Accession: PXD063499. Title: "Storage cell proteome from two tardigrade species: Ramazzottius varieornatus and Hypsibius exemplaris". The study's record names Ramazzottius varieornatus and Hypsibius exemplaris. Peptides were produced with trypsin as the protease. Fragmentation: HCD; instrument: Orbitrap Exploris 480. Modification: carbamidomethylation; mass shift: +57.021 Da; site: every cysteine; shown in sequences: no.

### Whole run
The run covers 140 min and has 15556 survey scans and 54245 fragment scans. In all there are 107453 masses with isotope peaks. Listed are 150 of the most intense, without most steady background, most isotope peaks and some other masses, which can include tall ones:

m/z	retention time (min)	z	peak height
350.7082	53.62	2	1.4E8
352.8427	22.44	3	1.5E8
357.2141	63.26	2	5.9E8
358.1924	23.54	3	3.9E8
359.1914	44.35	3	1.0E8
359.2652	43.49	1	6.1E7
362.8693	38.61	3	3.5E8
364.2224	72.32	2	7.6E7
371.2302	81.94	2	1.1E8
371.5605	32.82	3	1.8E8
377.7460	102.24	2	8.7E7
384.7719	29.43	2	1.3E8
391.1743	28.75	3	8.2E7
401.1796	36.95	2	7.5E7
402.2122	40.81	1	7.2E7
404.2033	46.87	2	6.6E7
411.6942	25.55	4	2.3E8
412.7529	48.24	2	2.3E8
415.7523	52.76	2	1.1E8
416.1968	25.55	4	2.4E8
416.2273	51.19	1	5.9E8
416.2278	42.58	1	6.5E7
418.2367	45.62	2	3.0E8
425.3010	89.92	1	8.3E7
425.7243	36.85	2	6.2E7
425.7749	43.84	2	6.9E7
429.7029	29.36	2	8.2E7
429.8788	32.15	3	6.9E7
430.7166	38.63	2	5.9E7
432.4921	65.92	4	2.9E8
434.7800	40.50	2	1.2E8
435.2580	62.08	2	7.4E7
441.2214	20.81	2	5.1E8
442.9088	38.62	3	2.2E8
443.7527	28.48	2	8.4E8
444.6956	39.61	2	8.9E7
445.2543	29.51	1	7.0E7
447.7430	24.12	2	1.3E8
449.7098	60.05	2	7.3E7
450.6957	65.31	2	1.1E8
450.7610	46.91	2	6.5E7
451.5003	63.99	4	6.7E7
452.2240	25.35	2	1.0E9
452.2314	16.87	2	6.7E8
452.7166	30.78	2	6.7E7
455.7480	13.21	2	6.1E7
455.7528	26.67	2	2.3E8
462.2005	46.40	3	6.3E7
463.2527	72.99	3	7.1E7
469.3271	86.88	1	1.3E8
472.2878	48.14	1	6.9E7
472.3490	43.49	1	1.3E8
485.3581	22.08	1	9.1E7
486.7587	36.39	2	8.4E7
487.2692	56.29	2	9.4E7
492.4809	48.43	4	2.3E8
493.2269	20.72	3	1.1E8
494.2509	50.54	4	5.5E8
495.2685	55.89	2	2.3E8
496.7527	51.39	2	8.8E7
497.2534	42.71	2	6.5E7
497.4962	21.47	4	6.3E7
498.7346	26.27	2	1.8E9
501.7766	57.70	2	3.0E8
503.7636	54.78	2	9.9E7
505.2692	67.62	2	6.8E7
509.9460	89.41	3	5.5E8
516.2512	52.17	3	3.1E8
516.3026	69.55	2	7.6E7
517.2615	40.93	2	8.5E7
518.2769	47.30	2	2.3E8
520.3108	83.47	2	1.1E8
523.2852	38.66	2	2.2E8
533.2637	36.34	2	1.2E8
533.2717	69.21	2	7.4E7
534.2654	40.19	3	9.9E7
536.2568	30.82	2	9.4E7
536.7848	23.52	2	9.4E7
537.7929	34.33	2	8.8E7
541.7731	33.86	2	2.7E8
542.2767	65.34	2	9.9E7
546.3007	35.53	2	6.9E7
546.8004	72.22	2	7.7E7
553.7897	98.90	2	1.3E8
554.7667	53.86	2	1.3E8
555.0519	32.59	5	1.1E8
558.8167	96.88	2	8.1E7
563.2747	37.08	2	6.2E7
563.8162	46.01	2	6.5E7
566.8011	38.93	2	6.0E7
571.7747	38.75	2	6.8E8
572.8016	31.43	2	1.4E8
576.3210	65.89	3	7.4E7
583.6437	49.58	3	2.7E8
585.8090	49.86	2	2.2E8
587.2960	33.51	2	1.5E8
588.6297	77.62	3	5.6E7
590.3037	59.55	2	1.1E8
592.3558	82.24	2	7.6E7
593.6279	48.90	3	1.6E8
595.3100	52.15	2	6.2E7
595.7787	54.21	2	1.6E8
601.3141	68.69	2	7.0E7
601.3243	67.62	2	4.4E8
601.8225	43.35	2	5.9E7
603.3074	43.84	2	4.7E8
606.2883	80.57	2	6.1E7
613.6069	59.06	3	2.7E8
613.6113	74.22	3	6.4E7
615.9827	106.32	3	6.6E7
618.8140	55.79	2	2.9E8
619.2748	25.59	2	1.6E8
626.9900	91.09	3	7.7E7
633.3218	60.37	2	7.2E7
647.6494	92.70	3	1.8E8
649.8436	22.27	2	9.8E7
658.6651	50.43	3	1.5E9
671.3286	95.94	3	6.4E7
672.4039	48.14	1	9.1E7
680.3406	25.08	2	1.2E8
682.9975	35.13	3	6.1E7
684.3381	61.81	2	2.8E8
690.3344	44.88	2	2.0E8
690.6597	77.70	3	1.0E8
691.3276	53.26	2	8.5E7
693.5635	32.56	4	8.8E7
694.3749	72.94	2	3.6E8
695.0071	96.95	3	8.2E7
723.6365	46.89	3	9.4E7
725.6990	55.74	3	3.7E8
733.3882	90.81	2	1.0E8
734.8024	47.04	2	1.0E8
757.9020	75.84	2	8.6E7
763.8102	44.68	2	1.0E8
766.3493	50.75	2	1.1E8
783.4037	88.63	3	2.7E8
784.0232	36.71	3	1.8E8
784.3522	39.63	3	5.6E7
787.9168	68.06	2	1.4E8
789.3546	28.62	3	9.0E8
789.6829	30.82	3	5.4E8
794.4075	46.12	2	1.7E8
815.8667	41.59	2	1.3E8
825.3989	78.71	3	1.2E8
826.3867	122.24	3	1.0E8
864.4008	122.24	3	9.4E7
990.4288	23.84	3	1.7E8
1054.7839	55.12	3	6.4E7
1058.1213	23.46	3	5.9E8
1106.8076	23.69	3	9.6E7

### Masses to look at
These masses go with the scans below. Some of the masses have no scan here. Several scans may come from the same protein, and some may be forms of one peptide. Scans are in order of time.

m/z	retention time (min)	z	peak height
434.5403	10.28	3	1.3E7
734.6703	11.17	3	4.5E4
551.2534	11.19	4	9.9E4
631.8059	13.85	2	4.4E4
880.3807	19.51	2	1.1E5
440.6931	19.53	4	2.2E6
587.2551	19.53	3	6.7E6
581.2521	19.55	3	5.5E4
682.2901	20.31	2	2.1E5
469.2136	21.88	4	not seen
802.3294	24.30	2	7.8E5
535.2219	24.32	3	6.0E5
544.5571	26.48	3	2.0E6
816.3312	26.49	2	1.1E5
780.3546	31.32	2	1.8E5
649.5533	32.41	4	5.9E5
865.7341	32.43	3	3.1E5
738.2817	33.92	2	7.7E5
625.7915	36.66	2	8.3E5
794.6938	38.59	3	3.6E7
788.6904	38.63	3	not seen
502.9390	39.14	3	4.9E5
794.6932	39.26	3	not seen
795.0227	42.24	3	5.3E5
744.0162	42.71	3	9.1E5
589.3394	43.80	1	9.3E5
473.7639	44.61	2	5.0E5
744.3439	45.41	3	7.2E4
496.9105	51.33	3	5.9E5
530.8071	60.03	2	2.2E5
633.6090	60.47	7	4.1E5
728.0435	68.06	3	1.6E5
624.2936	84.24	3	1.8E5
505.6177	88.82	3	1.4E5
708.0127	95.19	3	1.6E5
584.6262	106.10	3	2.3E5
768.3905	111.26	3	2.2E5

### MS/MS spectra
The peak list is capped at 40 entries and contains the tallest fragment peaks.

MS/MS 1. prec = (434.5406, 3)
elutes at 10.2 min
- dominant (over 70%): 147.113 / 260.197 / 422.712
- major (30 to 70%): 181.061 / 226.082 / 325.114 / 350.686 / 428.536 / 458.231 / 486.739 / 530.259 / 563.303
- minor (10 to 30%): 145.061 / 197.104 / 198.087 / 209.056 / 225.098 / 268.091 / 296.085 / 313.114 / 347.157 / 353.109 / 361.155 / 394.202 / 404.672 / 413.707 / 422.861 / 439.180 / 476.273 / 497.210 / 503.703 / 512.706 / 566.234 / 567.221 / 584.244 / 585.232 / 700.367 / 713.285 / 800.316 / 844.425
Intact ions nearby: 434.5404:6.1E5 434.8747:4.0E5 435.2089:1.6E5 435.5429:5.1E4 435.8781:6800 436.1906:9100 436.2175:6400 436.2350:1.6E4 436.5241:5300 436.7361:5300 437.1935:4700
Candidate peptides:
1) QNSGAGSHSSEIK (99%)
Protein: Uncharacterized protein (RvY_18233, A0A1D1W507)
Fragment matches:
145.061 → internal SG
147.113 → y1
225.098 → b2-H2O
226.082 → b2-NH3
260.197 → y2
313.114 → b3-NH3
350.686 → y6²⁺
361.155 → b8-H2O²⁺
394.202 → y7²⁺
404.672 → b9-H2O²⁺
413.707 → y8-H2O²⁺
422.712 → y8²⁺
428.536 → p-H2O³⁺
458.231 → y9²⁺
476.273 → y4
486.739 → y10²⁺
497.210 → b6-H2O
512.706 → b11-H2O²⁺
530.259 → y11²⁺
563.303 → y5
584.244 → b7-H2O
585.232 → b7-NH3
700.367 → y6
844.425 → y8

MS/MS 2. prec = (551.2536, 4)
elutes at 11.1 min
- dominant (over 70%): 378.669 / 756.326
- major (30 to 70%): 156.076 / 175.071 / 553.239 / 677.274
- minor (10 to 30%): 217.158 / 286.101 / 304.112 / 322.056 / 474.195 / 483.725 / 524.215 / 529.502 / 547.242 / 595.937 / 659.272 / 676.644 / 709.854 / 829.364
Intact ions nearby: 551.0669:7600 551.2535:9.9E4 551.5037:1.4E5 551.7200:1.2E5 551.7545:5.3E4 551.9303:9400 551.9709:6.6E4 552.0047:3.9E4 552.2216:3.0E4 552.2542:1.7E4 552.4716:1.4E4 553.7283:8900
Candidate peptides:
1) SSEIKPHGSGGSGAGHPGQGSSSH (90%)
Protein: Uncharacterized protein (RvY_18233, A0A1D1W507)
Fragment matches:
156.076 → y1
175.071 → b2
286.101 → b3-H2O
304.112 → b3
378.669 → y8²⁺
474.195 → y5
553.239 → y19³⁺
595.937 → b20³⁺
659.272 → y7
676.644 → y22³⁺
756.326 → y8
829.364 → y19²⁺

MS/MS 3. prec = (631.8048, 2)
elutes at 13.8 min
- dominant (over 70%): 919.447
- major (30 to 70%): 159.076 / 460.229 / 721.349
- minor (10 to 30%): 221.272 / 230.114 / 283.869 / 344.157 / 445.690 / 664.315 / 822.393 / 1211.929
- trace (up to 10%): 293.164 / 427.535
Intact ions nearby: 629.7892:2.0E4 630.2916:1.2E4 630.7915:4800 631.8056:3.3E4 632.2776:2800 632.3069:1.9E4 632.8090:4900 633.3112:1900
Candidate peptides:
1) TGANPTGGTGTSGGK (90%)
Protein: Uncharacterized protein (RvY_18233, A0A1D1W507)
Fragment matches:
159.076 → b2
230.114 → b3
344.157 → b4
460.229 → y11²⁺
721.349 → y9
822.393 → y10
919.447 → y11

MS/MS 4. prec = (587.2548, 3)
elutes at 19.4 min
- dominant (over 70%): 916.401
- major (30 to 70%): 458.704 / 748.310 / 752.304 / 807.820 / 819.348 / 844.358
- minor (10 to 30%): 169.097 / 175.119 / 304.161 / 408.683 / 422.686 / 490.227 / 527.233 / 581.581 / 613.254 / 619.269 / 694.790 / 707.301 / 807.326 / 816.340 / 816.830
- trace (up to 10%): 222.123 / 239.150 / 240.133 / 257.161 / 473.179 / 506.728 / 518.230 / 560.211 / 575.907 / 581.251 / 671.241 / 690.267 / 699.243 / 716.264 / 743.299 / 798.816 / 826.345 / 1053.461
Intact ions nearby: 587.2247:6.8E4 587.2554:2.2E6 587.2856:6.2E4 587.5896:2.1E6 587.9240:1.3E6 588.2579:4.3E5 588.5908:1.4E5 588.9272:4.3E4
Candidate peptides:
1) KQDYGDHPAEEGEER (99%)
Protein: Uncharacterized protein (RvY_02313-1, A0A1D1UN19)
Fragment matches:
169.097 → internal PA
175.119 → y1
239.150 → b2-H2O
240.133 → b2-NH3
257.161 → b2
304.161 → y2
422.686 → b7²⁺
458.704 → y8²⁺
473.179 → internal YGDH
490.227 → y4
506.728 → b9²⁺
518.230 → b4-NH3
527.233 → y9²⁺
581.251 → p-H2O³⁺
581.581 → p-NH3³⁺
613.254 → y11²⁺
619.269 → y5
690.267 → b6-NH3
694.790 → y12²⁺
707.301 → b6
743.299 → y13-H2O²⁺
748.310 → y6
752.304 → y13²⁺
807.326 → y14-H2O²⁺
807.820 → y14-NH3²⁺
816.340 → y14²⁺
819.348 → y7
826.345 → b7-H2O
844.358 → b7
916.401 → y8
1053.461 → y9

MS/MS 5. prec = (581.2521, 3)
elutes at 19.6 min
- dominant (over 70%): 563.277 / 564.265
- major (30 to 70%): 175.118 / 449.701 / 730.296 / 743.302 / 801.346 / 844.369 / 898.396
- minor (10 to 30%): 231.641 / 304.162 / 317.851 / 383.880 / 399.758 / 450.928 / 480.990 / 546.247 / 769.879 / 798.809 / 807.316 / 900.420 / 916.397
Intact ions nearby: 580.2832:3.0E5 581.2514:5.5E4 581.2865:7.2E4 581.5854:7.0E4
Candidate peptides:
1) KQDYGDHPAEEGE[Dehydrated]ER (30%)
2) KQDYGDHPAEE[Dehydrated]GEER (30%)
3) KQDYGDHPAE[Dehydrated]EGEER (25%)
4) KQDYGDHPAEEGEE[Dehydrated]R (5%)
Too few site-determining ions to place the modification firmly.
Protein: Uncharacterized protein (RvY_02313-1, A0A1D1UN19)
Fragment matches (first sequence):
175.118 → y1
304.162 → y2
449.701 → y8²⁺
730.296 → y6
743.302 → y13²⁺
798.809 → y14-NH3²⁺
801.346 → y7
807.316 → y14²⁺
844.369 → b7
898.396 → y8

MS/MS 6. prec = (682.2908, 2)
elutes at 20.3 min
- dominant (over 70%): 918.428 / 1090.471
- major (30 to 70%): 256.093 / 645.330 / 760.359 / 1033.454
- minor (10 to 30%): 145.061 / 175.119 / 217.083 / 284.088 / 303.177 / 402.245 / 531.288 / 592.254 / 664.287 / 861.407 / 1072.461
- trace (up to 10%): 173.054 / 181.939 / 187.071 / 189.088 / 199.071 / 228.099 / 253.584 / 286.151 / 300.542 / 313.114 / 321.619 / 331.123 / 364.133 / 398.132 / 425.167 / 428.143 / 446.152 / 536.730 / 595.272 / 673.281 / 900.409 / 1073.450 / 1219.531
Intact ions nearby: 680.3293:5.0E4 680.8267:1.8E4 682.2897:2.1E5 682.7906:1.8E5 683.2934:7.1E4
Candidate peptides:
1) GSEGDGTDNEVQR (99%)
Protein: 26S proteasome regulatory subunit 7 (RvY_07071-1, A0A1D1VA91)
Fragment matches:
145.061 → b2
173.054 → internal GD
175.119 → y1
187.071 → internal EG
189.088 → internal SE-CO
199.071 → internal SE-H2O
217.083 → internal SE
256.093 → b3-H2O
286.151 → y2-NH3
303.177 → y2
313.114 → b4-H2O
331.123 → b4
402.245 → y3
428.143 → b5-H2O
446.152 → b5
531.288 → y4
536.730 → y10-H2O²⁺
645.330 → y5
673.281 → p-H2O²⁺
760.359 → y6
861.407 → y7
900.409 → y8-H2O
918.428 → y8
1033.454 → y9
1072.461 → y10-H2O
1073.450 → y10-NH3
1090.471 → y10

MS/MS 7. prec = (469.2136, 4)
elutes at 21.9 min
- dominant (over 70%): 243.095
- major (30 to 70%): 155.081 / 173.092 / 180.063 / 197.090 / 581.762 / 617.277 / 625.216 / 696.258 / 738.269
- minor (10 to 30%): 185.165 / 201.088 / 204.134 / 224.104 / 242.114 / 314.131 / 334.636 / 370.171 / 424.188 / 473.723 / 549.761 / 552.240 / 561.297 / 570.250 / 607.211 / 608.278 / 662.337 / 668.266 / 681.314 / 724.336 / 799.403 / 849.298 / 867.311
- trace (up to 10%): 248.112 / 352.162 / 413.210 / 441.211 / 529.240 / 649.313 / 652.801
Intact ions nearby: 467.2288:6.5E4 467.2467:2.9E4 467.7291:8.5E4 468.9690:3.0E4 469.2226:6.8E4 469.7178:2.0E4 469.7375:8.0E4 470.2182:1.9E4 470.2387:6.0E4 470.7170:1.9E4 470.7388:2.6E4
Candidate peptides:
1) EAPGSAGAASEM[Oxidation]HTGSNVGK (99%)
Protein: Uncharacterized protein (RvY_18233, A0A1D1W507)
Fragment matches:
173.092 → a2
201.088 → b2
204.134 → y2
224.104 → internal PGS-H2O
242.114 → internal PGS
370.171 → internal PGSAG
424.188 → b5-H2O
441.211 → internal PGSAGA
473.723 → y9²⁺
529.240 → y10-H2O²⁺
549.761 → y11-CH4SO²⁺
552.240 → b7-H2O
561.297 → y6
570.250 → b7
581.762 → y11²⁺
608.278 → y12-H2O²⁺
617.277 → y12²⁺
649.313 → y14-CH4SO²⁺
652.801 → y13²⁺
662.337 → y7
681.314 → y14²⁺
799.403 → y8

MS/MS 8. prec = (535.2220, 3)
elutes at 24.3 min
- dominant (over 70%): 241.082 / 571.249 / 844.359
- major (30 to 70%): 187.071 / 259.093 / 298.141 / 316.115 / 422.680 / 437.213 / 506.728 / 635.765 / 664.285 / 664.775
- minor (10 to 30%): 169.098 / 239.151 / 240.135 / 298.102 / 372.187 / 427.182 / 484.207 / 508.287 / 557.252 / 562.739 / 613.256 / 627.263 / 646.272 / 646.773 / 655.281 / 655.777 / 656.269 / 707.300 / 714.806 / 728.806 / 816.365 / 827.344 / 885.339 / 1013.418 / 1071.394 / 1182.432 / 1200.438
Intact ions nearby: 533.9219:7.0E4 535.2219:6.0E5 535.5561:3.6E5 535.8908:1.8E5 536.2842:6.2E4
Compared with scan 4, this peptide measures about 156.10 Da lighter. Shared peaks include scan 4's b6, b7, b7²⁺ and b9²⁺.
Candidate peptides:
1) KQDYGDHPAEEGEE (99%)
Protein: Uncharacterized protein (RvY_02313-1, A0A1D1UN19)
Fragment matches:
169.098 → internal PA
187.071 → internal EG
239.151 → b2-H2O
240.135 → b2-NH3
259.093 → y2-H2O
298.141 → internal PAE
316.115 → y3-H2O
372.187 → b3
422.680 → b7²⁺
427.182 → internal PAEE
484.207 → internal PAEEG
506.728 → b9²⁺
562.739 → b10-NH3²⁺
571.249 → b10²⁺
627.263 → b11-NH3²⁺
635.765 → b11²⁺
655.281 → b12-H2O²⁺
655.777 → b12-NH3²⁺
664.285 → b12²⁺
707.300 → b6
728.806 → b13²⁺
816.365 → a7
827.344 → b7-NH3
844.359 → b7

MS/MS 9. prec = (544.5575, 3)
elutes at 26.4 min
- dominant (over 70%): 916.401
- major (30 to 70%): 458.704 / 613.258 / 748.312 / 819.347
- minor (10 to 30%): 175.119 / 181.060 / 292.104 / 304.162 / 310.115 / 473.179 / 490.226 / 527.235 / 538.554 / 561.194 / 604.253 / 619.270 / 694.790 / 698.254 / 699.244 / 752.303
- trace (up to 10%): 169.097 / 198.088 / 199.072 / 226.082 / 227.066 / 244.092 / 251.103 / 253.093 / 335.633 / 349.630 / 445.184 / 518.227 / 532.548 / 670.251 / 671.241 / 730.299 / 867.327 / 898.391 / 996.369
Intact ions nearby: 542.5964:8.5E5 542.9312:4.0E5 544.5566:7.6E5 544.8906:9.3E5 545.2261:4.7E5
Against scan 4, this peptide measures about 128.09 Da lighter. The peaks in common include scan 4's y6, y7, y8, y8²⁺, y9²⁺, y11²⁺, y12²⁺ and y13²⁺.
Candidate peptides:
1) QDYGDHPAEEGEER (99%)
Protein: Uncharacterized protein (RvY_02313-1, A0A1D1UN19)
Fragment matches:
169.097 → internal PA
175.119 → y1
226.082 → b2-H2O
227.066 → b2-NH3
244.092 → b2
253.093 → internal DH
304.162 → y2
310.115 → internal GDH
349.630 → b6-H2O²⁺
458.704 → y8²⁺
473.179 → internal YGDH
490.226 → y4
518.227 → y9-H2O²⁺
527.235 → y9²⁺
538.554 → p-H2O³⁺
561.194 → b5-H2O
604.253 → y11-H2O²⁺
613.258 → y11²⁺
619.270 → y5
694.790 → y12²⁺
698.254 → b6-H2O
699.244 → b6-NH3
730.299 → y6-H2O
748.312 → y6
752.303 → y13²⁺
819.347 → y7
867.327 → b8-NH3
898.391 → y8-H2O
916.401 → y8
996.369 → b9-NH3

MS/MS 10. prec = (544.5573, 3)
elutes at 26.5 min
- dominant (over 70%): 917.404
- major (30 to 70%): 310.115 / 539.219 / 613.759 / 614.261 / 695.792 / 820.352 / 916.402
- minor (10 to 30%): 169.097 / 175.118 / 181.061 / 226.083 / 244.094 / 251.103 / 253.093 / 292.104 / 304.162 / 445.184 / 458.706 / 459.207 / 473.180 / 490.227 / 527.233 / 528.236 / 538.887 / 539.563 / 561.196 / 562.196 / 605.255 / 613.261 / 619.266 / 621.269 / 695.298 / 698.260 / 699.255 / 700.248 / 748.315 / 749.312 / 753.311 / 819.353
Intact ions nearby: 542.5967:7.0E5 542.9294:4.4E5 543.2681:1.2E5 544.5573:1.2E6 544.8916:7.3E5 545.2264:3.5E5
The same precursor as scan 9 and at about the same time. Shared peaks include scan 9's y4, y5, y6, y7, y8, y8²⁺, y9²⁺ and y11²⁺.
Candidate peptides:
1) QDYGDHPAEEGEER (99%)
Protein: Uncharacterized protein (RvY_02313-1, A0A1D1UN19)
Fragment matches:
175.118 → y1
226.083 → b2-H2O
244.094 → b2
304.162 → y2
310.115 → internal GDH
458.706 → y8²⁺
473.180 → internal YGDH
490.227 → y4
527.233 → y9²⁺
538.887 → p-NH3³⁺
561.196 → b5-H2O
613.261 → y11²⁺
619.266 → y5
698.260 → b6-H2O
748.315 → y6
819.353 → y7
916.402 → y8

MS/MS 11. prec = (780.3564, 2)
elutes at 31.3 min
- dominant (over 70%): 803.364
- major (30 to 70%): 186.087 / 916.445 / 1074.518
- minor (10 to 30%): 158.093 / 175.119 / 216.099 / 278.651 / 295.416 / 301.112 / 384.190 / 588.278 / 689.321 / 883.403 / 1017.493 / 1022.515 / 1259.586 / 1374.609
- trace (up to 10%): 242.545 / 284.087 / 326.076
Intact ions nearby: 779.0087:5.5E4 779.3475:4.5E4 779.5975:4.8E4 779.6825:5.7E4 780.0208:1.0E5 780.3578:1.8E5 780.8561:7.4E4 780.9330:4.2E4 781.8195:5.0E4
Candidate peptides:
1) NADGQGTIGGTGPSGDR (99%)
Protein: Uncharacterized protein (RvY_18233, A0A1D1W507)
Fragment matches:
158.093 → a2
175.119 → y1
186.087 → b2
216.099 → internal GGT
284.087 → b3-NH3
301.112 → b3
588.278 → y6
689.321 → y7
803.364 → y9
916.445 → y10
1017.493 → y11
1074.518 → y12
1259.586 → y14
1374.609 → y15

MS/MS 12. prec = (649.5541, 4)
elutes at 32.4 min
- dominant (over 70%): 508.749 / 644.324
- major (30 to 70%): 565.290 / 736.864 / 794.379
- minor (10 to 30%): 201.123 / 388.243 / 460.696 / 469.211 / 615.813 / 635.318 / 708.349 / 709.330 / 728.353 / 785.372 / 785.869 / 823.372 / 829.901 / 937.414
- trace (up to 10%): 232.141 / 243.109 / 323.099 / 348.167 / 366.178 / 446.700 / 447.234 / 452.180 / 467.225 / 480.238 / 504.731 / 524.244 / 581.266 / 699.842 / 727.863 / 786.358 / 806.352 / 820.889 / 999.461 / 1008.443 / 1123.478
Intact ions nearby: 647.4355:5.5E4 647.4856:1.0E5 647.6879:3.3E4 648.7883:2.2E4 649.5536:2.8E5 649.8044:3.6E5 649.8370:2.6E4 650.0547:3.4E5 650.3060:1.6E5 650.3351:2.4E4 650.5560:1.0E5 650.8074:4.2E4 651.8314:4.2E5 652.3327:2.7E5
Candidate peptides:
1) DIHTGGQNNADGQGTIGGTGPSGDRGR (99%)
Protein: Uncharacterized protein (RvY_18233, A0A1D1W507)
Fragment matches:
201.123 → a2
232.141 → y2
243.109 → internal QN
348.167 → b3-H2O
366.178 → b3
388.243 → y3
460.696 → b9-NH3²⁺
467.225 → b4
469.211 → b9²⁺
480.238 → y10²⁺
504.731 → b10²⁺
508.749 → y11²⁺
524.244 → b5
565.290 → y12²⁺
581.266 → b6
615.813 → y13²⁺
635.318 → y14-H2O²⁺
644.324 → y14²⁺
699.842 → y15-NH3²⁺
708.349 → y15²⁺
709.330 → b7
727.863 → y16-H2O²⁺
728.353 → y16-NH3²⁺
736.864 → y16²⁺
785.372 → y17-H2O²⁺
785.869 → y17-NH3²⁺
794.379 → y17²⁺
806.352 → b8-NH3
820.889 → y18-H2O²⁺
823.372 → b8
829.901 → y18²⁺
937.414 → b9
999.461 → y11-NH3
1008.443 → b10
1123.478 → b11

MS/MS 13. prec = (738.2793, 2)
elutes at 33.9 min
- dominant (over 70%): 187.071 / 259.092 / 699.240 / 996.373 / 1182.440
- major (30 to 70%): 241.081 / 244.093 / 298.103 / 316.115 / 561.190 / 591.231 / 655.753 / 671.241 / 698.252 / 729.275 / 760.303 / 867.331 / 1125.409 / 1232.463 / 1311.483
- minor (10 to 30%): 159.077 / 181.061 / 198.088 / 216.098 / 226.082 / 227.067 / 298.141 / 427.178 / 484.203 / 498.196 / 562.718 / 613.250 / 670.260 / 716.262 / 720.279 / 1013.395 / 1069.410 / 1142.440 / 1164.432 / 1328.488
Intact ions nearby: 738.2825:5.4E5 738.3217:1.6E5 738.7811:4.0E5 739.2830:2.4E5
Candidate peptides:
1) QDYGDHPAEEGEE (99%)
Protein: Uncharacterized protein (RvY_02313-1, A0A1D1UN19)
Fragment matches:
159.077 → internal EG-CO
187.071 → internal EG
216.098 → a2
226.082 → b2-H2O
227.067 → b2-NH3
244.093 → b2
259.092 → y2-H2O
298.141 → internal PAE
316.115 → y3-H2O
484.203 → internal PAEEG
498.196 → b9-H2O²⁺
561.190 → b5-H2O
562.718 → b10-H2O²⁺
591.231 → b11-H2O²⁺
613.250 → internal PAEEGE
655.753 → b12-H2O²⁺
698.252 → b6-H2O
699.240 → b6-NH3
716.262 → b6
729.275 → p-H2O²⁺
760.303 → y7
867.331 → b8-NH3
996.373 → b9-NH3
1013.395 → b9
1069.410 → y10
1125.409 → b10-NH3
1142.440 → b10
1182.440 → b11-NH3
1232.463 → y11
1311.483 → b12-NH3
1328.488 → b12

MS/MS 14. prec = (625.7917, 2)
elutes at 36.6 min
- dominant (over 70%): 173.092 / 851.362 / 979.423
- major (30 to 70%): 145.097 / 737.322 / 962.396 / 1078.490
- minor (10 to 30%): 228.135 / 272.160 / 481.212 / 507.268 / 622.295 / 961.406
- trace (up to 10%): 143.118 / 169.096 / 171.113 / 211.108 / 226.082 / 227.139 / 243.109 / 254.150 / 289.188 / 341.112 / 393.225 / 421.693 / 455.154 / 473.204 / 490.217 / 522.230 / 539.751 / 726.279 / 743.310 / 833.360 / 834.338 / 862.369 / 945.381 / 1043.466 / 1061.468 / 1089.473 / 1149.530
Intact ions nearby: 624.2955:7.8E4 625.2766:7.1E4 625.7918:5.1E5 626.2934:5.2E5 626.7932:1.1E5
Candidate peptides:
1) TAVQNDDNRFA (99%)
Protein: Uncharacterized protein (RvY_02313-1, A0A1D1UN19)
Fragment matches:
143.118 → internal AV-CO
145.097 → a2
171.113 → internal AV
173.092 → b2
228.135 → internal VQ
243.109 → internal QN
254.150 → b3-H2O
272.160 → b3
393.225 → y3
481.212 → y8-H2O²⁺
490.217 → y8²⁺
507.268 → y4
539.751 → y9²⁺
622.295 → y5
737.322 → y6
833.360 → y7-H2O
834.338 → y7-NH3
851.362 → y7
961.406 → y8-H2O
962.396 → y8-NH3
979.423 → y8
1061.468 → y9-NH3
1078.490 → y9
1149.530 → y10

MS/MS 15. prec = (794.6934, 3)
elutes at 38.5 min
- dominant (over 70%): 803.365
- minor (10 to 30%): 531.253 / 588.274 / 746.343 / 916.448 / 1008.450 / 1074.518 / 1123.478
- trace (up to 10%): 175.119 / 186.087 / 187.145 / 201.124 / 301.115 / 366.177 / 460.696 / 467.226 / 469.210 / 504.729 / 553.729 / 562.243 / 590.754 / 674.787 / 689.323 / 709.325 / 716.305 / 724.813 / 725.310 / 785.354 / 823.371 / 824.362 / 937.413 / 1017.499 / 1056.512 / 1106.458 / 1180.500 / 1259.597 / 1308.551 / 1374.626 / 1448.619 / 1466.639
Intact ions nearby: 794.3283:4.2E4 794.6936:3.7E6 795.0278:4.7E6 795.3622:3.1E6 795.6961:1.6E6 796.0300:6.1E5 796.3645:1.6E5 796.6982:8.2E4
Compared with scan 12, this peptide measures about 213.13 Da lighter. Shared peaks include scan 12's b4, b7, b8, b9, b9²⁺, b10, b10²⁺ and b11. Moved by the same mass: that scan's y3 to 175.119 (y1 here).
Candidate peptides:
1) DIHTGGQNNADGQGTIGGTGPSGDR (99%)
Protein: Uncharacterized protein (RvY_18233, A0A1D1W507)
Fragment matches:
175.119 → y1
186.087 → internal GQ
201.124 → a2
301.115 → internal NAD
366.177 → b3
460.696 → b9-NH3²⁺
467.226 → b4
469.210 → b9²⁺
504.729 → b10²⁺
531.253 → y5
553.729 → b11-NH3²⁺
562.243 → b11²⁺
588.274 → y6
590.754 → b12²⁺
674.787 → b14-NH3²⁺
689.323 → y7
709.325 → b7
724.813 → b15-H2O²⁺
725.310 → b15-NH3²⁺
746.343 → y8
785.354 → y9-H2O
803.365 → y9
823.371 → b8
916.448 → y10
937.413 → b9
1008.450 → b10
1017.499 → y11
1056.512 → y12-H2O
1074.518 → y12
1106.458 → b11-NH3
1123.478 → b11
1180.500 → b12
1259.597 → y14
1308.551 → b13
1374.626 → y15
1448.619 → b15-H2O
1466.639 → b15

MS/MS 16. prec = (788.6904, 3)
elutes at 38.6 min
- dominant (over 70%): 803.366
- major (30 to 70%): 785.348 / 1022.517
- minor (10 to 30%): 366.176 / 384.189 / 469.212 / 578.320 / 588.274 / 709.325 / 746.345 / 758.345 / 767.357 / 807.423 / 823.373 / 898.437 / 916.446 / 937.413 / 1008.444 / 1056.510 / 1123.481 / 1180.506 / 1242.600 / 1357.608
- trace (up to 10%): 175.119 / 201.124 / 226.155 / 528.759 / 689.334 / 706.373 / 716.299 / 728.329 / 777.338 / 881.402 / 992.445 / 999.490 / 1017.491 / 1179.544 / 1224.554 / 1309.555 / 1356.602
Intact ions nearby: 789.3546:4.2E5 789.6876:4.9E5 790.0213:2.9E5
Relative to scan 15, this peptide measures about 18.01 Da lighter. Shared peaks include that scan's b11, b12, y1, y6, y7, y8, y9 and y10. Shifted by that mass: scan 15's y11 to 999.490, y12 to 1056.510, y15 to 1356.602.
Candidate peptides:
1) DIHTGGQNNADGQGT[Dehydrated]IGGTGPSGDR (85%)
Protein: Uncharacterized protein (RvY_18233, A0A1D1W507)
Fragment matches:
175.119 → y1
201.124 → a2
366.176 → b3
469.212 → b9²⁺
528.759 → y12²⁺
588.274 → y6
689.334 → y7
709.325 → b7
716.299 → b15-NH3²⁺
728.329 → y8-H2O
746.345 → y8
785.348 → y9-H2O
803.366 → y9
823.373 → b8
898.437 → y10-H2O
916.446 → y10
937.413 → b9
999.490 → y11
1008.444 → b10
1056.510 → y12
1123.481 → b11
1180.506 → b12
1224.554 → y14-NH3
1356.602 → y15
1357.608 → y15 iso1

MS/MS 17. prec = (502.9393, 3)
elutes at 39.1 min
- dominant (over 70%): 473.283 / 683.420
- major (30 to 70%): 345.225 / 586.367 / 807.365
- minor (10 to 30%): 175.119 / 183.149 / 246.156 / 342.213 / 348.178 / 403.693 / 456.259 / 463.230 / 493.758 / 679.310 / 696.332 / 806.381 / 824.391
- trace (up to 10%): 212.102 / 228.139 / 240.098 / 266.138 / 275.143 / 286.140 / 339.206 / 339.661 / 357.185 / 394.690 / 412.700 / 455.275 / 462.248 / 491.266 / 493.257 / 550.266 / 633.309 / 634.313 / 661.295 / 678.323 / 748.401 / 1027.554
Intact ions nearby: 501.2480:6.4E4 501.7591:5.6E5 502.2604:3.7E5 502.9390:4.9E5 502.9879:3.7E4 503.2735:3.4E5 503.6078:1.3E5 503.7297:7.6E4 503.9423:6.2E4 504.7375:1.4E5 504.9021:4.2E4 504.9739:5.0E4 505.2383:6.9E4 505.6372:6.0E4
Candidate peptides:
1) QTLHSEQPLQVAR (99%)
Protein: 26S proteasome regulatory subunit 7 (RvY_07071-1, A0A1D1VA91)
Fragment matches:
175.119 → y1
212.102 → b2-H2O
246.156 → y2
275.143 → b5-H2O²⁺
339.206 → internal QPL
339.661 → b6-H2O²⁺
342.213 → y6²⁺
345.225 → y3
403.693 → b7-H2O²⁺
412.700 → b7²⁺
455.275 → y4-H2O
456.259 → y4-NH3
462.248 → b4-H2O
463.230 → b4-NH3
473.283 → y4
550.266 → b5-NH3
586.367 → y5
678.323 → b6-H2O
679.310 → b6-NH3
683.420 → y6
696.332 → b6
806.381 → b7-H2O
807.365 → b7-NH3
824.391 → b7
1027.554 → y9

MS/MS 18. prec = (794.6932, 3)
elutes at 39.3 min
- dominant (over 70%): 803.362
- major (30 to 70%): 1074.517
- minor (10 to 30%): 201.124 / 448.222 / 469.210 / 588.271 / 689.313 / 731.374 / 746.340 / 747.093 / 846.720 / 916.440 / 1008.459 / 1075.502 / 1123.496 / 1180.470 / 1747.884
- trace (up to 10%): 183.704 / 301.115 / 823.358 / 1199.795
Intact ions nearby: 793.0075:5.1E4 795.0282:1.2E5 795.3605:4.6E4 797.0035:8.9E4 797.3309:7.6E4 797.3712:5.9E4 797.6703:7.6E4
The same precursor as scan 15. Recurring here: scan 15's b10, b11, y6, y7, y8, y9, y10 and y12.
Candidate peptides:
1) DIHTGGQNNADGQGTIGGTGPSGDR (90%)
Protein: Uncharacterized protein (RvY_18233, A0A1D1W507)
Fragment matches:
201.124 → a2
301.115 → internal NAD
469.210 → b9²⁺
588.271 → y6
689.313 → y7
746.340 → y8
803.362 → y9
823.358 → b8
916.440 → y10
1008.459 → b10
1074.517 → y12
1123.496 → b11

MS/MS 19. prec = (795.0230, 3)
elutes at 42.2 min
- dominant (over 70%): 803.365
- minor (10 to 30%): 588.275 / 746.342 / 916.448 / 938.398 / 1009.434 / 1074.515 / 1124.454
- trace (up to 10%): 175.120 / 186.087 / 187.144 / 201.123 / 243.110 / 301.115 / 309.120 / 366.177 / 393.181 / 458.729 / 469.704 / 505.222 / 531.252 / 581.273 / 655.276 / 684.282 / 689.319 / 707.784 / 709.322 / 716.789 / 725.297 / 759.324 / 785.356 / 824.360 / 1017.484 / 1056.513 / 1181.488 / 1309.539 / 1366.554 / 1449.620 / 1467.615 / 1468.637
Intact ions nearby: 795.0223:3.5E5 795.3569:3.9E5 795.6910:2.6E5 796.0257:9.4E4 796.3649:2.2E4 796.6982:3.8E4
Relative to scan 15, this peptide measures about 0.99 Da heavier. The peaks in common include that scan's y5, y6, y7, y8, y9, y10, y11 and y12. Moved by the same mass, divided by the ion's charge: scan 15's b8 to 824.360, b9 to 938.398, b9²⁺ to 469.704, b10 to 1009.434, b10²⁺ to 505.222.
Candidate peptides:
1) DIHTGGQN[Deamidated]NADGQGTIGGTGPSGDR (80%)
2) DIHTGGQNN[Deamidated]ADGQGTIGGTGPSGDR (15%)
Too few site-determining ions to place the modification firmly.
Protein: Uncharacterized protein (RvY_18233, A0A1D1W507)
Fragment matches (first sequence):
175.120 → y1
186.087 → internal GQ
201.123 → a2
243.110 → internal GGQ
301.115 → internal GQN[Deamidated]
366.177 → b3
393.181 → y9-H2O²⁺
458.729 → y10²⁺
469.704 → b9²⁺
505.222 → b10²⁺
531.252 → y5
581.273 → b6
588.275 → y6
655.276 → b13²⁺
689.319 → y7
709.322 → b7
725.297 → b15-H2O²⁺
746.342 → y8
785.356 → y9-H2O
803.365 → y9
824.360 → b8
916.448 → y10
938.398 → b9
1009.434 → b10
1017.484 → y11
1056.513 → y12-H2O
1074.515 → y12
1124.454 → b11
1181.488 → b12
1309.539 → b13
1366.554 → b14
1449.620 → b15-H2O
1467.615 → b15

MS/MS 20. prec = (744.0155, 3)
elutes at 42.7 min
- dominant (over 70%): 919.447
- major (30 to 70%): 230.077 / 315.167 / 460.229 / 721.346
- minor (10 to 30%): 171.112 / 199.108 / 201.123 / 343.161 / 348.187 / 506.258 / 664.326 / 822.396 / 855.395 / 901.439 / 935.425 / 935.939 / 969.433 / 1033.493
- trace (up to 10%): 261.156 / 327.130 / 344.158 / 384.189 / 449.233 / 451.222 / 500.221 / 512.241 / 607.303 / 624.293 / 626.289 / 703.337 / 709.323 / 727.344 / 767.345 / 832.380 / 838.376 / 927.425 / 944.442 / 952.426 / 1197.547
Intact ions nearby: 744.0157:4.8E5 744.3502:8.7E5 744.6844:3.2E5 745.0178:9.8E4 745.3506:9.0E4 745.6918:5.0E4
Against scan 3, the neutral mass is about 967.43 Da heavier. The peaks in common include that scan's y9, y10, y11 and y11²⁺. Moved by the same mass: scan 3's b3 to 1197.547 (b15 here).
Candidate peptides:
1) GGDIPTGGAGANTGANPTGGTGTSGGK (90%)
Protein: Uncharacterized protein (RvY_18233, A0A1D1W507)
Fragment matches:
171.112 → internal PT-CO
199.108 → internal PT
230.077 → b3
261.156 → y3
315.167 → a4
343.161 → b4
344.158 → internal GANT
348.187 → y4
384.189 → internal ANPT
449.233 → y5
451.222 → y11-H2O²⁺
460.229 → y11²⁺
506.258 → y6
607.303 → y7
664.326 → y8
703.337 → y9-H2O
721.346 → y9
822.396 → y10
901.439 → y11-H2O
919.447 → y11
935.939 → y23-NH3²⁺
944.442 → y23²⁺
1033.493 → y12
1197.547 → b15

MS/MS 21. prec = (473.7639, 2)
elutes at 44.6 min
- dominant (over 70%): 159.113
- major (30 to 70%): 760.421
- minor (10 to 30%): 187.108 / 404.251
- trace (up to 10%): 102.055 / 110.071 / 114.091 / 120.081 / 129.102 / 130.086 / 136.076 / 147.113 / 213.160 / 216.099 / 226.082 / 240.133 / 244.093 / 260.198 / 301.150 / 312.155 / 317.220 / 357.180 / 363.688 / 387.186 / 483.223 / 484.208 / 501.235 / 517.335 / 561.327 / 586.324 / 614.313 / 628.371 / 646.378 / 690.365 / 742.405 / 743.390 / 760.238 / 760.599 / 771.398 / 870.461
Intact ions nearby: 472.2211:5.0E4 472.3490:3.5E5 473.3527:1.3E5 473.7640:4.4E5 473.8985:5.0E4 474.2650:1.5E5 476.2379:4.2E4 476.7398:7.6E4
Candidate peptides:
1) SVNELSGIK (99%)
Protein: 26S proteasome regulatory subunit 7 (RvY_07071-1, A0A1D1VA91)
Fragment matches:
102.055 → imm. E
129.102 → y1-H2O
130.086 → y1-NH3
147.113 → y1
159.113 → a2
187.108 → b2
216.099 → internal NE-CO
226.082 → internal NE-H2O
244.093 → internal NE
260.198 → y2
301.150 → b3
317.220 → y3
357.180 → internal NEL
387.186 → internal ELSG
404.251 → y4
517.335 → y5
628.371 → y6-H2O
646.378 → y6
742.405 → y7-H2O
743.390 → y7-NH3
760.421 → y7

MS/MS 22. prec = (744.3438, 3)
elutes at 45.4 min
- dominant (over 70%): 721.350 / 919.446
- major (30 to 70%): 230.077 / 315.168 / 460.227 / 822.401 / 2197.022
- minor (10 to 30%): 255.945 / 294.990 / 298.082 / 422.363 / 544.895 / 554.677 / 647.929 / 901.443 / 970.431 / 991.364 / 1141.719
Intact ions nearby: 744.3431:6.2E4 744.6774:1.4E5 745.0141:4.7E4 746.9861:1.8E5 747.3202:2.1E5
Candidate peptides:
1) GGDIPTGGAGANTGAN[Deamidated]PTGGTGTSGGK (30%)
2) GGDIPTGGAGAN[Deamidated]TGANPTGGTGTSGGK (30%)
Protein: Uncharacterized protein (RvY_18233, A0A1D1W507), if the peptide is right
Fragment matches (first sequence):
230.077 → b3
460.227 → y11²⁺
721.350 → y9
822.401 → y10
901.443 → y11-H2O
919.446 → y11

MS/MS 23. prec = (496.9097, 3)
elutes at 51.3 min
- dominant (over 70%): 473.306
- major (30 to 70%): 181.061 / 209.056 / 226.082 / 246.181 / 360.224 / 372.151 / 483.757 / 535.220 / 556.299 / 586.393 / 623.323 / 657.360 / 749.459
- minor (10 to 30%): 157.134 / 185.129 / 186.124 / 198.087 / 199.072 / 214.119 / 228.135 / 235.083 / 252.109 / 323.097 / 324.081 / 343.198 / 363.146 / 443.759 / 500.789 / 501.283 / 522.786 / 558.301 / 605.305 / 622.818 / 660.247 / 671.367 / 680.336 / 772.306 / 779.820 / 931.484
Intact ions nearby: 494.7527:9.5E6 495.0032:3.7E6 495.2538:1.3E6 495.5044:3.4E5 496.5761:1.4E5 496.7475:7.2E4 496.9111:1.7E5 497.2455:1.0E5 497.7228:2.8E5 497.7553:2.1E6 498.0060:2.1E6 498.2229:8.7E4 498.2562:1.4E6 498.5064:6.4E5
Candidate peptides:
1) ENDENHYIINVK isolated at M+1 (99%)
Protein: 26S proteasome regulatory subunit 7 (RvY_07071-1, A0A1D1VA91)
Fragment matches:
186.124 → internal NV-CO
214.119 → internal NV
226.082 → b2-H2O
228.135 → internal IN
246.181 → y2
252.109 → internal NH
343.198 → y3-NH3
360.224 → y3
443.759 → y7²⁺
473.306 → y4
500.789 → y8²⁺
556.299 → y9-H2O²⁺
586.393 → y5
622.818 → y10²⁺
623.323 → y10²⁺ iso1
749.459 → y6

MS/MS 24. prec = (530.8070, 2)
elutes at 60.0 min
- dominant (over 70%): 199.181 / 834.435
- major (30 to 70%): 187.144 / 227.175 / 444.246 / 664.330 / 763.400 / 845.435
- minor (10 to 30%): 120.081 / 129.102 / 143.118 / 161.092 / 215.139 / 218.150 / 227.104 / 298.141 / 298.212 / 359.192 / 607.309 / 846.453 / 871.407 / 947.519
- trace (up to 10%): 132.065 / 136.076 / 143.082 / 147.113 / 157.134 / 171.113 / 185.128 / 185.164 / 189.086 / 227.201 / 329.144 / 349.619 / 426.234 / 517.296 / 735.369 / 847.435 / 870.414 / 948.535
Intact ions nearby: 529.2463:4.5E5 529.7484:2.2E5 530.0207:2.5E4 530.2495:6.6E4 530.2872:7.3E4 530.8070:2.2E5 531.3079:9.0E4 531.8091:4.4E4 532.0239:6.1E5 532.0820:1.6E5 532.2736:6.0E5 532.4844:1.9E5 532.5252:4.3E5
Candidate peptides:
1) ILAVGYPEAK (99%)
Protein: RNA transcription, translation and transport factor protein (RvY_10255-1, A0A1D1VJY0)
Fragment matches:
129.102 → y1-H2O
136.076 → imm. Y
143.118 → internal AV-CO
147.113 → y1
157.134 → internal LA-CO
171.113 → internal AV
185.128 → internal LA
199.181 → a2
218.150 → y2
227.104 → internal PE
227.175 → b2
298.141 → internal PEA
298.212 → b3
426.234 → y4-H2O
444.246 → y4
607.309 → y5
664.330 → y6
763.400 → y7
834.435 → y8
947.519 → y9

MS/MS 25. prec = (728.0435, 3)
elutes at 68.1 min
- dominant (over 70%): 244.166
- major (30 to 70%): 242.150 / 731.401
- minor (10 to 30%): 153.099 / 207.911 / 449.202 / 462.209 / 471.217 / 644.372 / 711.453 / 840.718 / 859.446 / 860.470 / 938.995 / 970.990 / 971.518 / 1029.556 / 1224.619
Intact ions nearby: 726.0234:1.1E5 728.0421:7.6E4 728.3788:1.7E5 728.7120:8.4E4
Candidate peptides:
1) LQTQM[Oxidation]DHALVAVQSITADPK (90%)
Protein: RNA transcription, translation and transport factor protein (RvY_10255-1, A0A1D1VJY0)
Fragment matches:
242.150 → b2
244.166 → y2
462.209 → b8-H2O²⁺
471.217 → b8²⁺
644.372 → y6
731.401 → y7
859.446 → y8
938.995 → y18-CH4SO²⁺
970.990 → y18²⁺
1029.556 → y10
1224.619 → b11

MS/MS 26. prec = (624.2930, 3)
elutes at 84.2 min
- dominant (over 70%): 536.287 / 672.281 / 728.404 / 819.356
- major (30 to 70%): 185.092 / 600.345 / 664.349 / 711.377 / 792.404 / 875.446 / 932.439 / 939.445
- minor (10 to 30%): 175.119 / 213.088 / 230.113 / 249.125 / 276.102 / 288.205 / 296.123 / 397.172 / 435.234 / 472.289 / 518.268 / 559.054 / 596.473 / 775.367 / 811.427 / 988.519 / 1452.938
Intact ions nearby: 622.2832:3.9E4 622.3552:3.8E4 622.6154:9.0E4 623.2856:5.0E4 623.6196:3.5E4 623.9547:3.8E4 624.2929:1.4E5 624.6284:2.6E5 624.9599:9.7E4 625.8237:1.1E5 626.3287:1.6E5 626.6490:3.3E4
Candidate peptides:
1) DPTTQEFLM[Oxidation]QQTM[Oxidation]LR (99%)
Protein: Lactoylglutathione lyase (RvY_14308, A0A1D1VQW6)
Fragment matches:
175.119 → y1
185.092 → a2
213.088 → b2
230.113 → internal TQ
276.102 → internal M[Oxidation]Q
288.205 → y2
296.123 → b3-H2O
397.172 → b4-H2O
435.234 → y3
472.289 → y4-CH4SO
518.268 → y4-H2O
536.287 → y4
600.345 → y5-CH4SO
664.349 → y5
672.281 → b6
728.404 → y6-CH4SO
775.367 → y6-NH3
792.404 → y6
819.356 → b7
875.446 → y7-CH4SO
932.439 → b8
939.445 → y7

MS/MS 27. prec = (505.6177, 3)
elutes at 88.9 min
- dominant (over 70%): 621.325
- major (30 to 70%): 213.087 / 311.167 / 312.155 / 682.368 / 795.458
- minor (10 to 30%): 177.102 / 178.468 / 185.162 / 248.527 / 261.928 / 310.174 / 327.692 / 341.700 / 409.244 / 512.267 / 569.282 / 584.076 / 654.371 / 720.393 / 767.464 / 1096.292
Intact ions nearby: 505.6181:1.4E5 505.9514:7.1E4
Candidate peptides:
1) GFGHIGILVPDVYK (99%)
Protein: Lactoylglutathione lyase (RvY_14308, A0A1D1VQW6)
Fragment matches:
177.102 → a2
213.087 → internal PD
310.174 → y2
311.167 → y5²⁺
312.155 → internal VPD
409.244 → y3
512.267 → b5
569.282 → b6
621.325 → y5
654.371 → a7
682.368 → b7
720.393 → y6
795.458 → b8

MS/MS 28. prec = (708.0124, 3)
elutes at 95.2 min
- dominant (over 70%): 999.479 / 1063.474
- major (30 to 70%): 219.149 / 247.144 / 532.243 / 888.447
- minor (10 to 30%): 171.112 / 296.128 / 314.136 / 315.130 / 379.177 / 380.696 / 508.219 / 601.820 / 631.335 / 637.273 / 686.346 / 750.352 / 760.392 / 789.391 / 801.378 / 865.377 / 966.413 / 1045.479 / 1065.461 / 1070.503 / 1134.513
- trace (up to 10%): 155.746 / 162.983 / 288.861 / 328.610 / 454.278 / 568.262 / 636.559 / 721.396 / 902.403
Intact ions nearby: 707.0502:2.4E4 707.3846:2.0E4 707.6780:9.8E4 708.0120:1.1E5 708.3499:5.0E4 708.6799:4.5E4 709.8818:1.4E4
Candidate peptides:
1) FVVDLGEQVAPTDIEEGM[Oxidation]R isolated at M+1 (99%)
Protein: 26S proteasome regulatory subunit 7 (RvY_07071-1, A0A1D1VA91)
Fragment matches:
171.112 → internal LG
219.149 → a2
247.144 → b2
314.136 → internal PTD
315.130 → internal GEQ
379.177 → y3
508.219 → y4
532.243 → y9²⁺
631.335 → b6
637.273 → y5
686.346 → y6-CH4SO
750.352 → y6
760.392 → b7
801.378 → y7-CH4SO
865.377 → y7
888.447 → b8
966.413 → y8
999.479 → y9-CH4SO
1045.479 → y9-H2O
1063.474 → y9
1134.513 → y10

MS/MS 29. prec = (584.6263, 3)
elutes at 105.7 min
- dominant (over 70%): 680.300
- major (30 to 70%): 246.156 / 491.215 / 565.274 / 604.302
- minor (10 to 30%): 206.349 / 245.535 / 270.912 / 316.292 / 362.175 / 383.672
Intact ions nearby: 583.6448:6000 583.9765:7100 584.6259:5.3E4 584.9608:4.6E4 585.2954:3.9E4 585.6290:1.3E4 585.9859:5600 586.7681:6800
Candidate peptides:
1) TM[Oxidation]LELINQLDGFDAR (90%)
Protein: 26S proteasome regulatory subunit 7 (RvY_07071-1, A0A1D1VA91)
Fragment matches:
246.156 → y2
362.175 → b3
491.215 → b4
565.274 → y5
604.302 → b5
680.300 → y6

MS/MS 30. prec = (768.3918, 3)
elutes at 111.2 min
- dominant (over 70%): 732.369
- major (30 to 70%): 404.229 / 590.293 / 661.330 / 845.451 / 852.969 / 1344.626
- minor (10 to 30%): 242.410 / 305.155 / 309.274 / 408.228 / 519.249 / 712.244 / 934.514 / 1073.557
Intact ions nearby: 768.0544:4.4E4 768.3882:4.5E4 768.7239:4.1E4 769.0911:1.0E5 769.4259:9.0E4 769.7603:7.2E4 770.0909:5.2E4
Candidate peptides:
1) GIASQIGVTSDAEDIIAAADGTAR isolated at M+1 (90%)
Protein: Uncharacterized protein (RvY_02313-1, A0A1D1UN19)
Fragment matches:
404.229 → y4
519.249 → y5
590.293 → y6
661.330 → y7
732.369 → y8
845.451 → y9
1073.557 → y11
1344.626 → b14

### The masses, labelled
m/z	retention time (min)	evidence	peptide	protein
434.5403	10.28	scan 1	QNSGAGSHSSEIK	Uncharacterized protein (A0A1D1W507)
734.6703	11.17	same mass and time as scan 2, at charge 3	SSEIKPHGSGGSGAGHPGQGSSSH	Uncharacterized protein (A0A1D1W507)
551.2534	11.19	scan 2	SSEIKPHGSGGSGAGHPGQGSSSH	Uncharacterized protein (A0A1D1W507)
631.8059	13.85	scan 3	TGANPTGGTGTSGGK	Uncharacterized protein (A0A1D1W507)
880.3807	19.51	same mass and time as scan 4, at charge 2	KQDYGDHPAEEGEER	Uncharacterized protein (A0A1D1UN19)
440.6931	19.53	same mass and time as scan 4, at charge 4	KQDYGDHPAEEGEER	Uncharacterized protein (A0A1D1UN19)
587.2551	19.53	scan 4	KQDYGDHPAEEGEER	Uncharacterized protein (A0A1D1UN19)
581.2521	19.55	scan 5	KQDYGDHPAEEGE[Dehydrated]ER (site uncertain)	Uncharacterized protein (A0A1D1UN19)
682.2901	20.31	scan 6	GSEGDGTDNEVQR	26S proteasome regulatory subunit 7 (A0A1D1VA91)
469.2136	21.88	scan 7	EAPGSAGAASEM[Oxidation]HTGSNVGK	Uncharacterized protein (A0A1D1W507)
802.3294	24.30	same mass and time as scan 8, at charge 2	KQDYGDHPAEEGEE	Uncharacterized protein (A0A1D1UN19)
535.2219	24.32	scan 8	KQDYGDHPAEEGEE	Uncharacterized protein (A0A1D1UN19)
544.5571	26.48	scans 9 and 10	QDYGDHPAEEGEER	Uncharacterized protein (A0A1D1UN19)
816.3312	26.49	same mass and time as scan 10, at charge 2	QDYGDHPAEEGEER	Uncharacterized protein (A0A1D1UN19)
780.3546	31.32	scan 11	NADGQGTIGGTGPSGDR	Uncharacterized protein (A0A1D1W507)
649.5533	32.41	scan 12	DIHTGGQNNADGQGTIGGTGPSGDRGR	Uncharacterized protein (A0A1D1W507)
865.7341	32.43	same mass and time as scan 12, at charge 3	DIHTGGQNNADGQGTIGGTGPSGDRGR	Uncharacterized protein (A0A1D1W507)
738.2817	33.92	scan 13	QDYGDHPAEEGEE	Uncharacterized protein (A0A1D1UN19)
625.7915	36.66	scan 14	TAVQNDDNRFA	Uncharacterized protein (A0A1D1UN19)
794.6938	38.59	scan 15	DIHTGGQNNADGQGTIGGTGPSGDR	Uncharacterized protein (A0A1D1W507)
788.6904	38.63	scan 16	DIHTGGQNNADGQGT[Dehydrated]IGGTGPSGDR	Uncharacterized protein (A0A1D1W507)
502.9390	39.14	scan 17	QTLHSEQPLQVAR	26S proteasome regulatory subunit 7 (A0A1D1VA91)
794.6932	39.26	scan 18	DIHTGGQNNADGQGTIGGTGPSGDR	Uncharacterized protein (A0A1D1W507)
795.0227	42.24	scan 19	DIHTGGQN[Deamidated]NADGQGTIGGTGPSGDR (site uncertain)	Uncharacterized protein (A0A1D1W507)
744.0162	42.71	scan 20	GGDIPTGGAGANTGANPTGGTGTSGGK	Uncharacterized protein (A0A1D1W507)
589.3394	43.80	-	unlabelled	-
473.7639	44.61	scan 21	SVNELSGIK	26S proteasome regulatory subunit 7 (A0A1D1VA91)
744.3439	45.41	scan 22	GGDIPTGGAGANTGAN[Deamidated]PTGGTGTSGGK (only a guess)	Uncharacterized protein (A0A1D1W507), if the peptide is right
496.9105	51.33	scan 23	ENDENHYIINVK isolated at M+1	26S proteasome regulatory subunit 7 (A0A1D1VA91)
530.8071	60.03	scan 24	ILAVGYPEAK	RNA transcription, translation and transport factor protein (A0A1D1VJY0)
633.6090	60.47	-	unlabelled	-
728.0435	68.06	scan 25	LQTQM[Oxidation]DHALVAVQSITADPK	RNA transcription, translation and transport factor protein (A0A1D1VJY0)
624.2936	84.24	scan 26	DPTTQEFLM[Oxidation]QQTM[Oxidation]LR	Lactoylglutathione lyase (A0A1D1VQW6)
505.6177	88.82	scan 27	GFGHIGILVPDVYK	Lactoylglutathione lyase (A0A1D1VQW6)
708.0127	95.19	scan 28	FVVDLGEQVAPTDIEEGM[Oxidation]R isolated at M+1	26S proteasome regulatory subunit 7 (A0A1D1VA91)
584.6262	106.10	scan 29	TM[Oxidation]LELINQLDGFDAR	26S proteasome regulatory subunit 7 (A0A1D1VA91)
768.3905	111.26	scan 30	GIASQIGVTSDAEDIIAAADGTAR isolated at M+1	Uncharacterized protein (A0A1D1UN19)

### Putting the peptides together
- Scans 1, 2, 3, 7, 11, 12, 15, 16, 18, 19 and 20: 8 peptides of Uncharacterized protein (RvY_18233, A0A1D1W507). These scans cover residues 35-88, 96-115 and 127-158 of its 158 residues. Scan 22 may belong here too.
- Scans 4, 5, 8, 9, 10, 13, 14 and 30: 6 peptides of Uncharacterized protein (RvY_02313-1, A0A1D1UN19). These scans cover residues 36-59, 90-104 and 113-123 of its 123 residues.
- Scans 6, 17, 21, 23, 28 and 29: 6 peptides of 26S proteasome regulatory subunit 7 (RvY_07071-1, A0A1D1VA91). These scans cover residues 60-68, 87-99, 107-118, 123-141 and 287-314 of its 435 residues.
- Scans 24 and 25: 2 peptides of RNA transcription, translation and transport factor protein (RvY_10255-1, A0A1D1VJY0). These scans cover residues 6-15 and 208-227 of its 237 residues.
- Scans 26 and 27: 2 peptides of Lactoylglutathione lyase (RvY_14308, A0A1D1VQW6). These scans cover residues 16-30 and 116-129 of its 174 residues.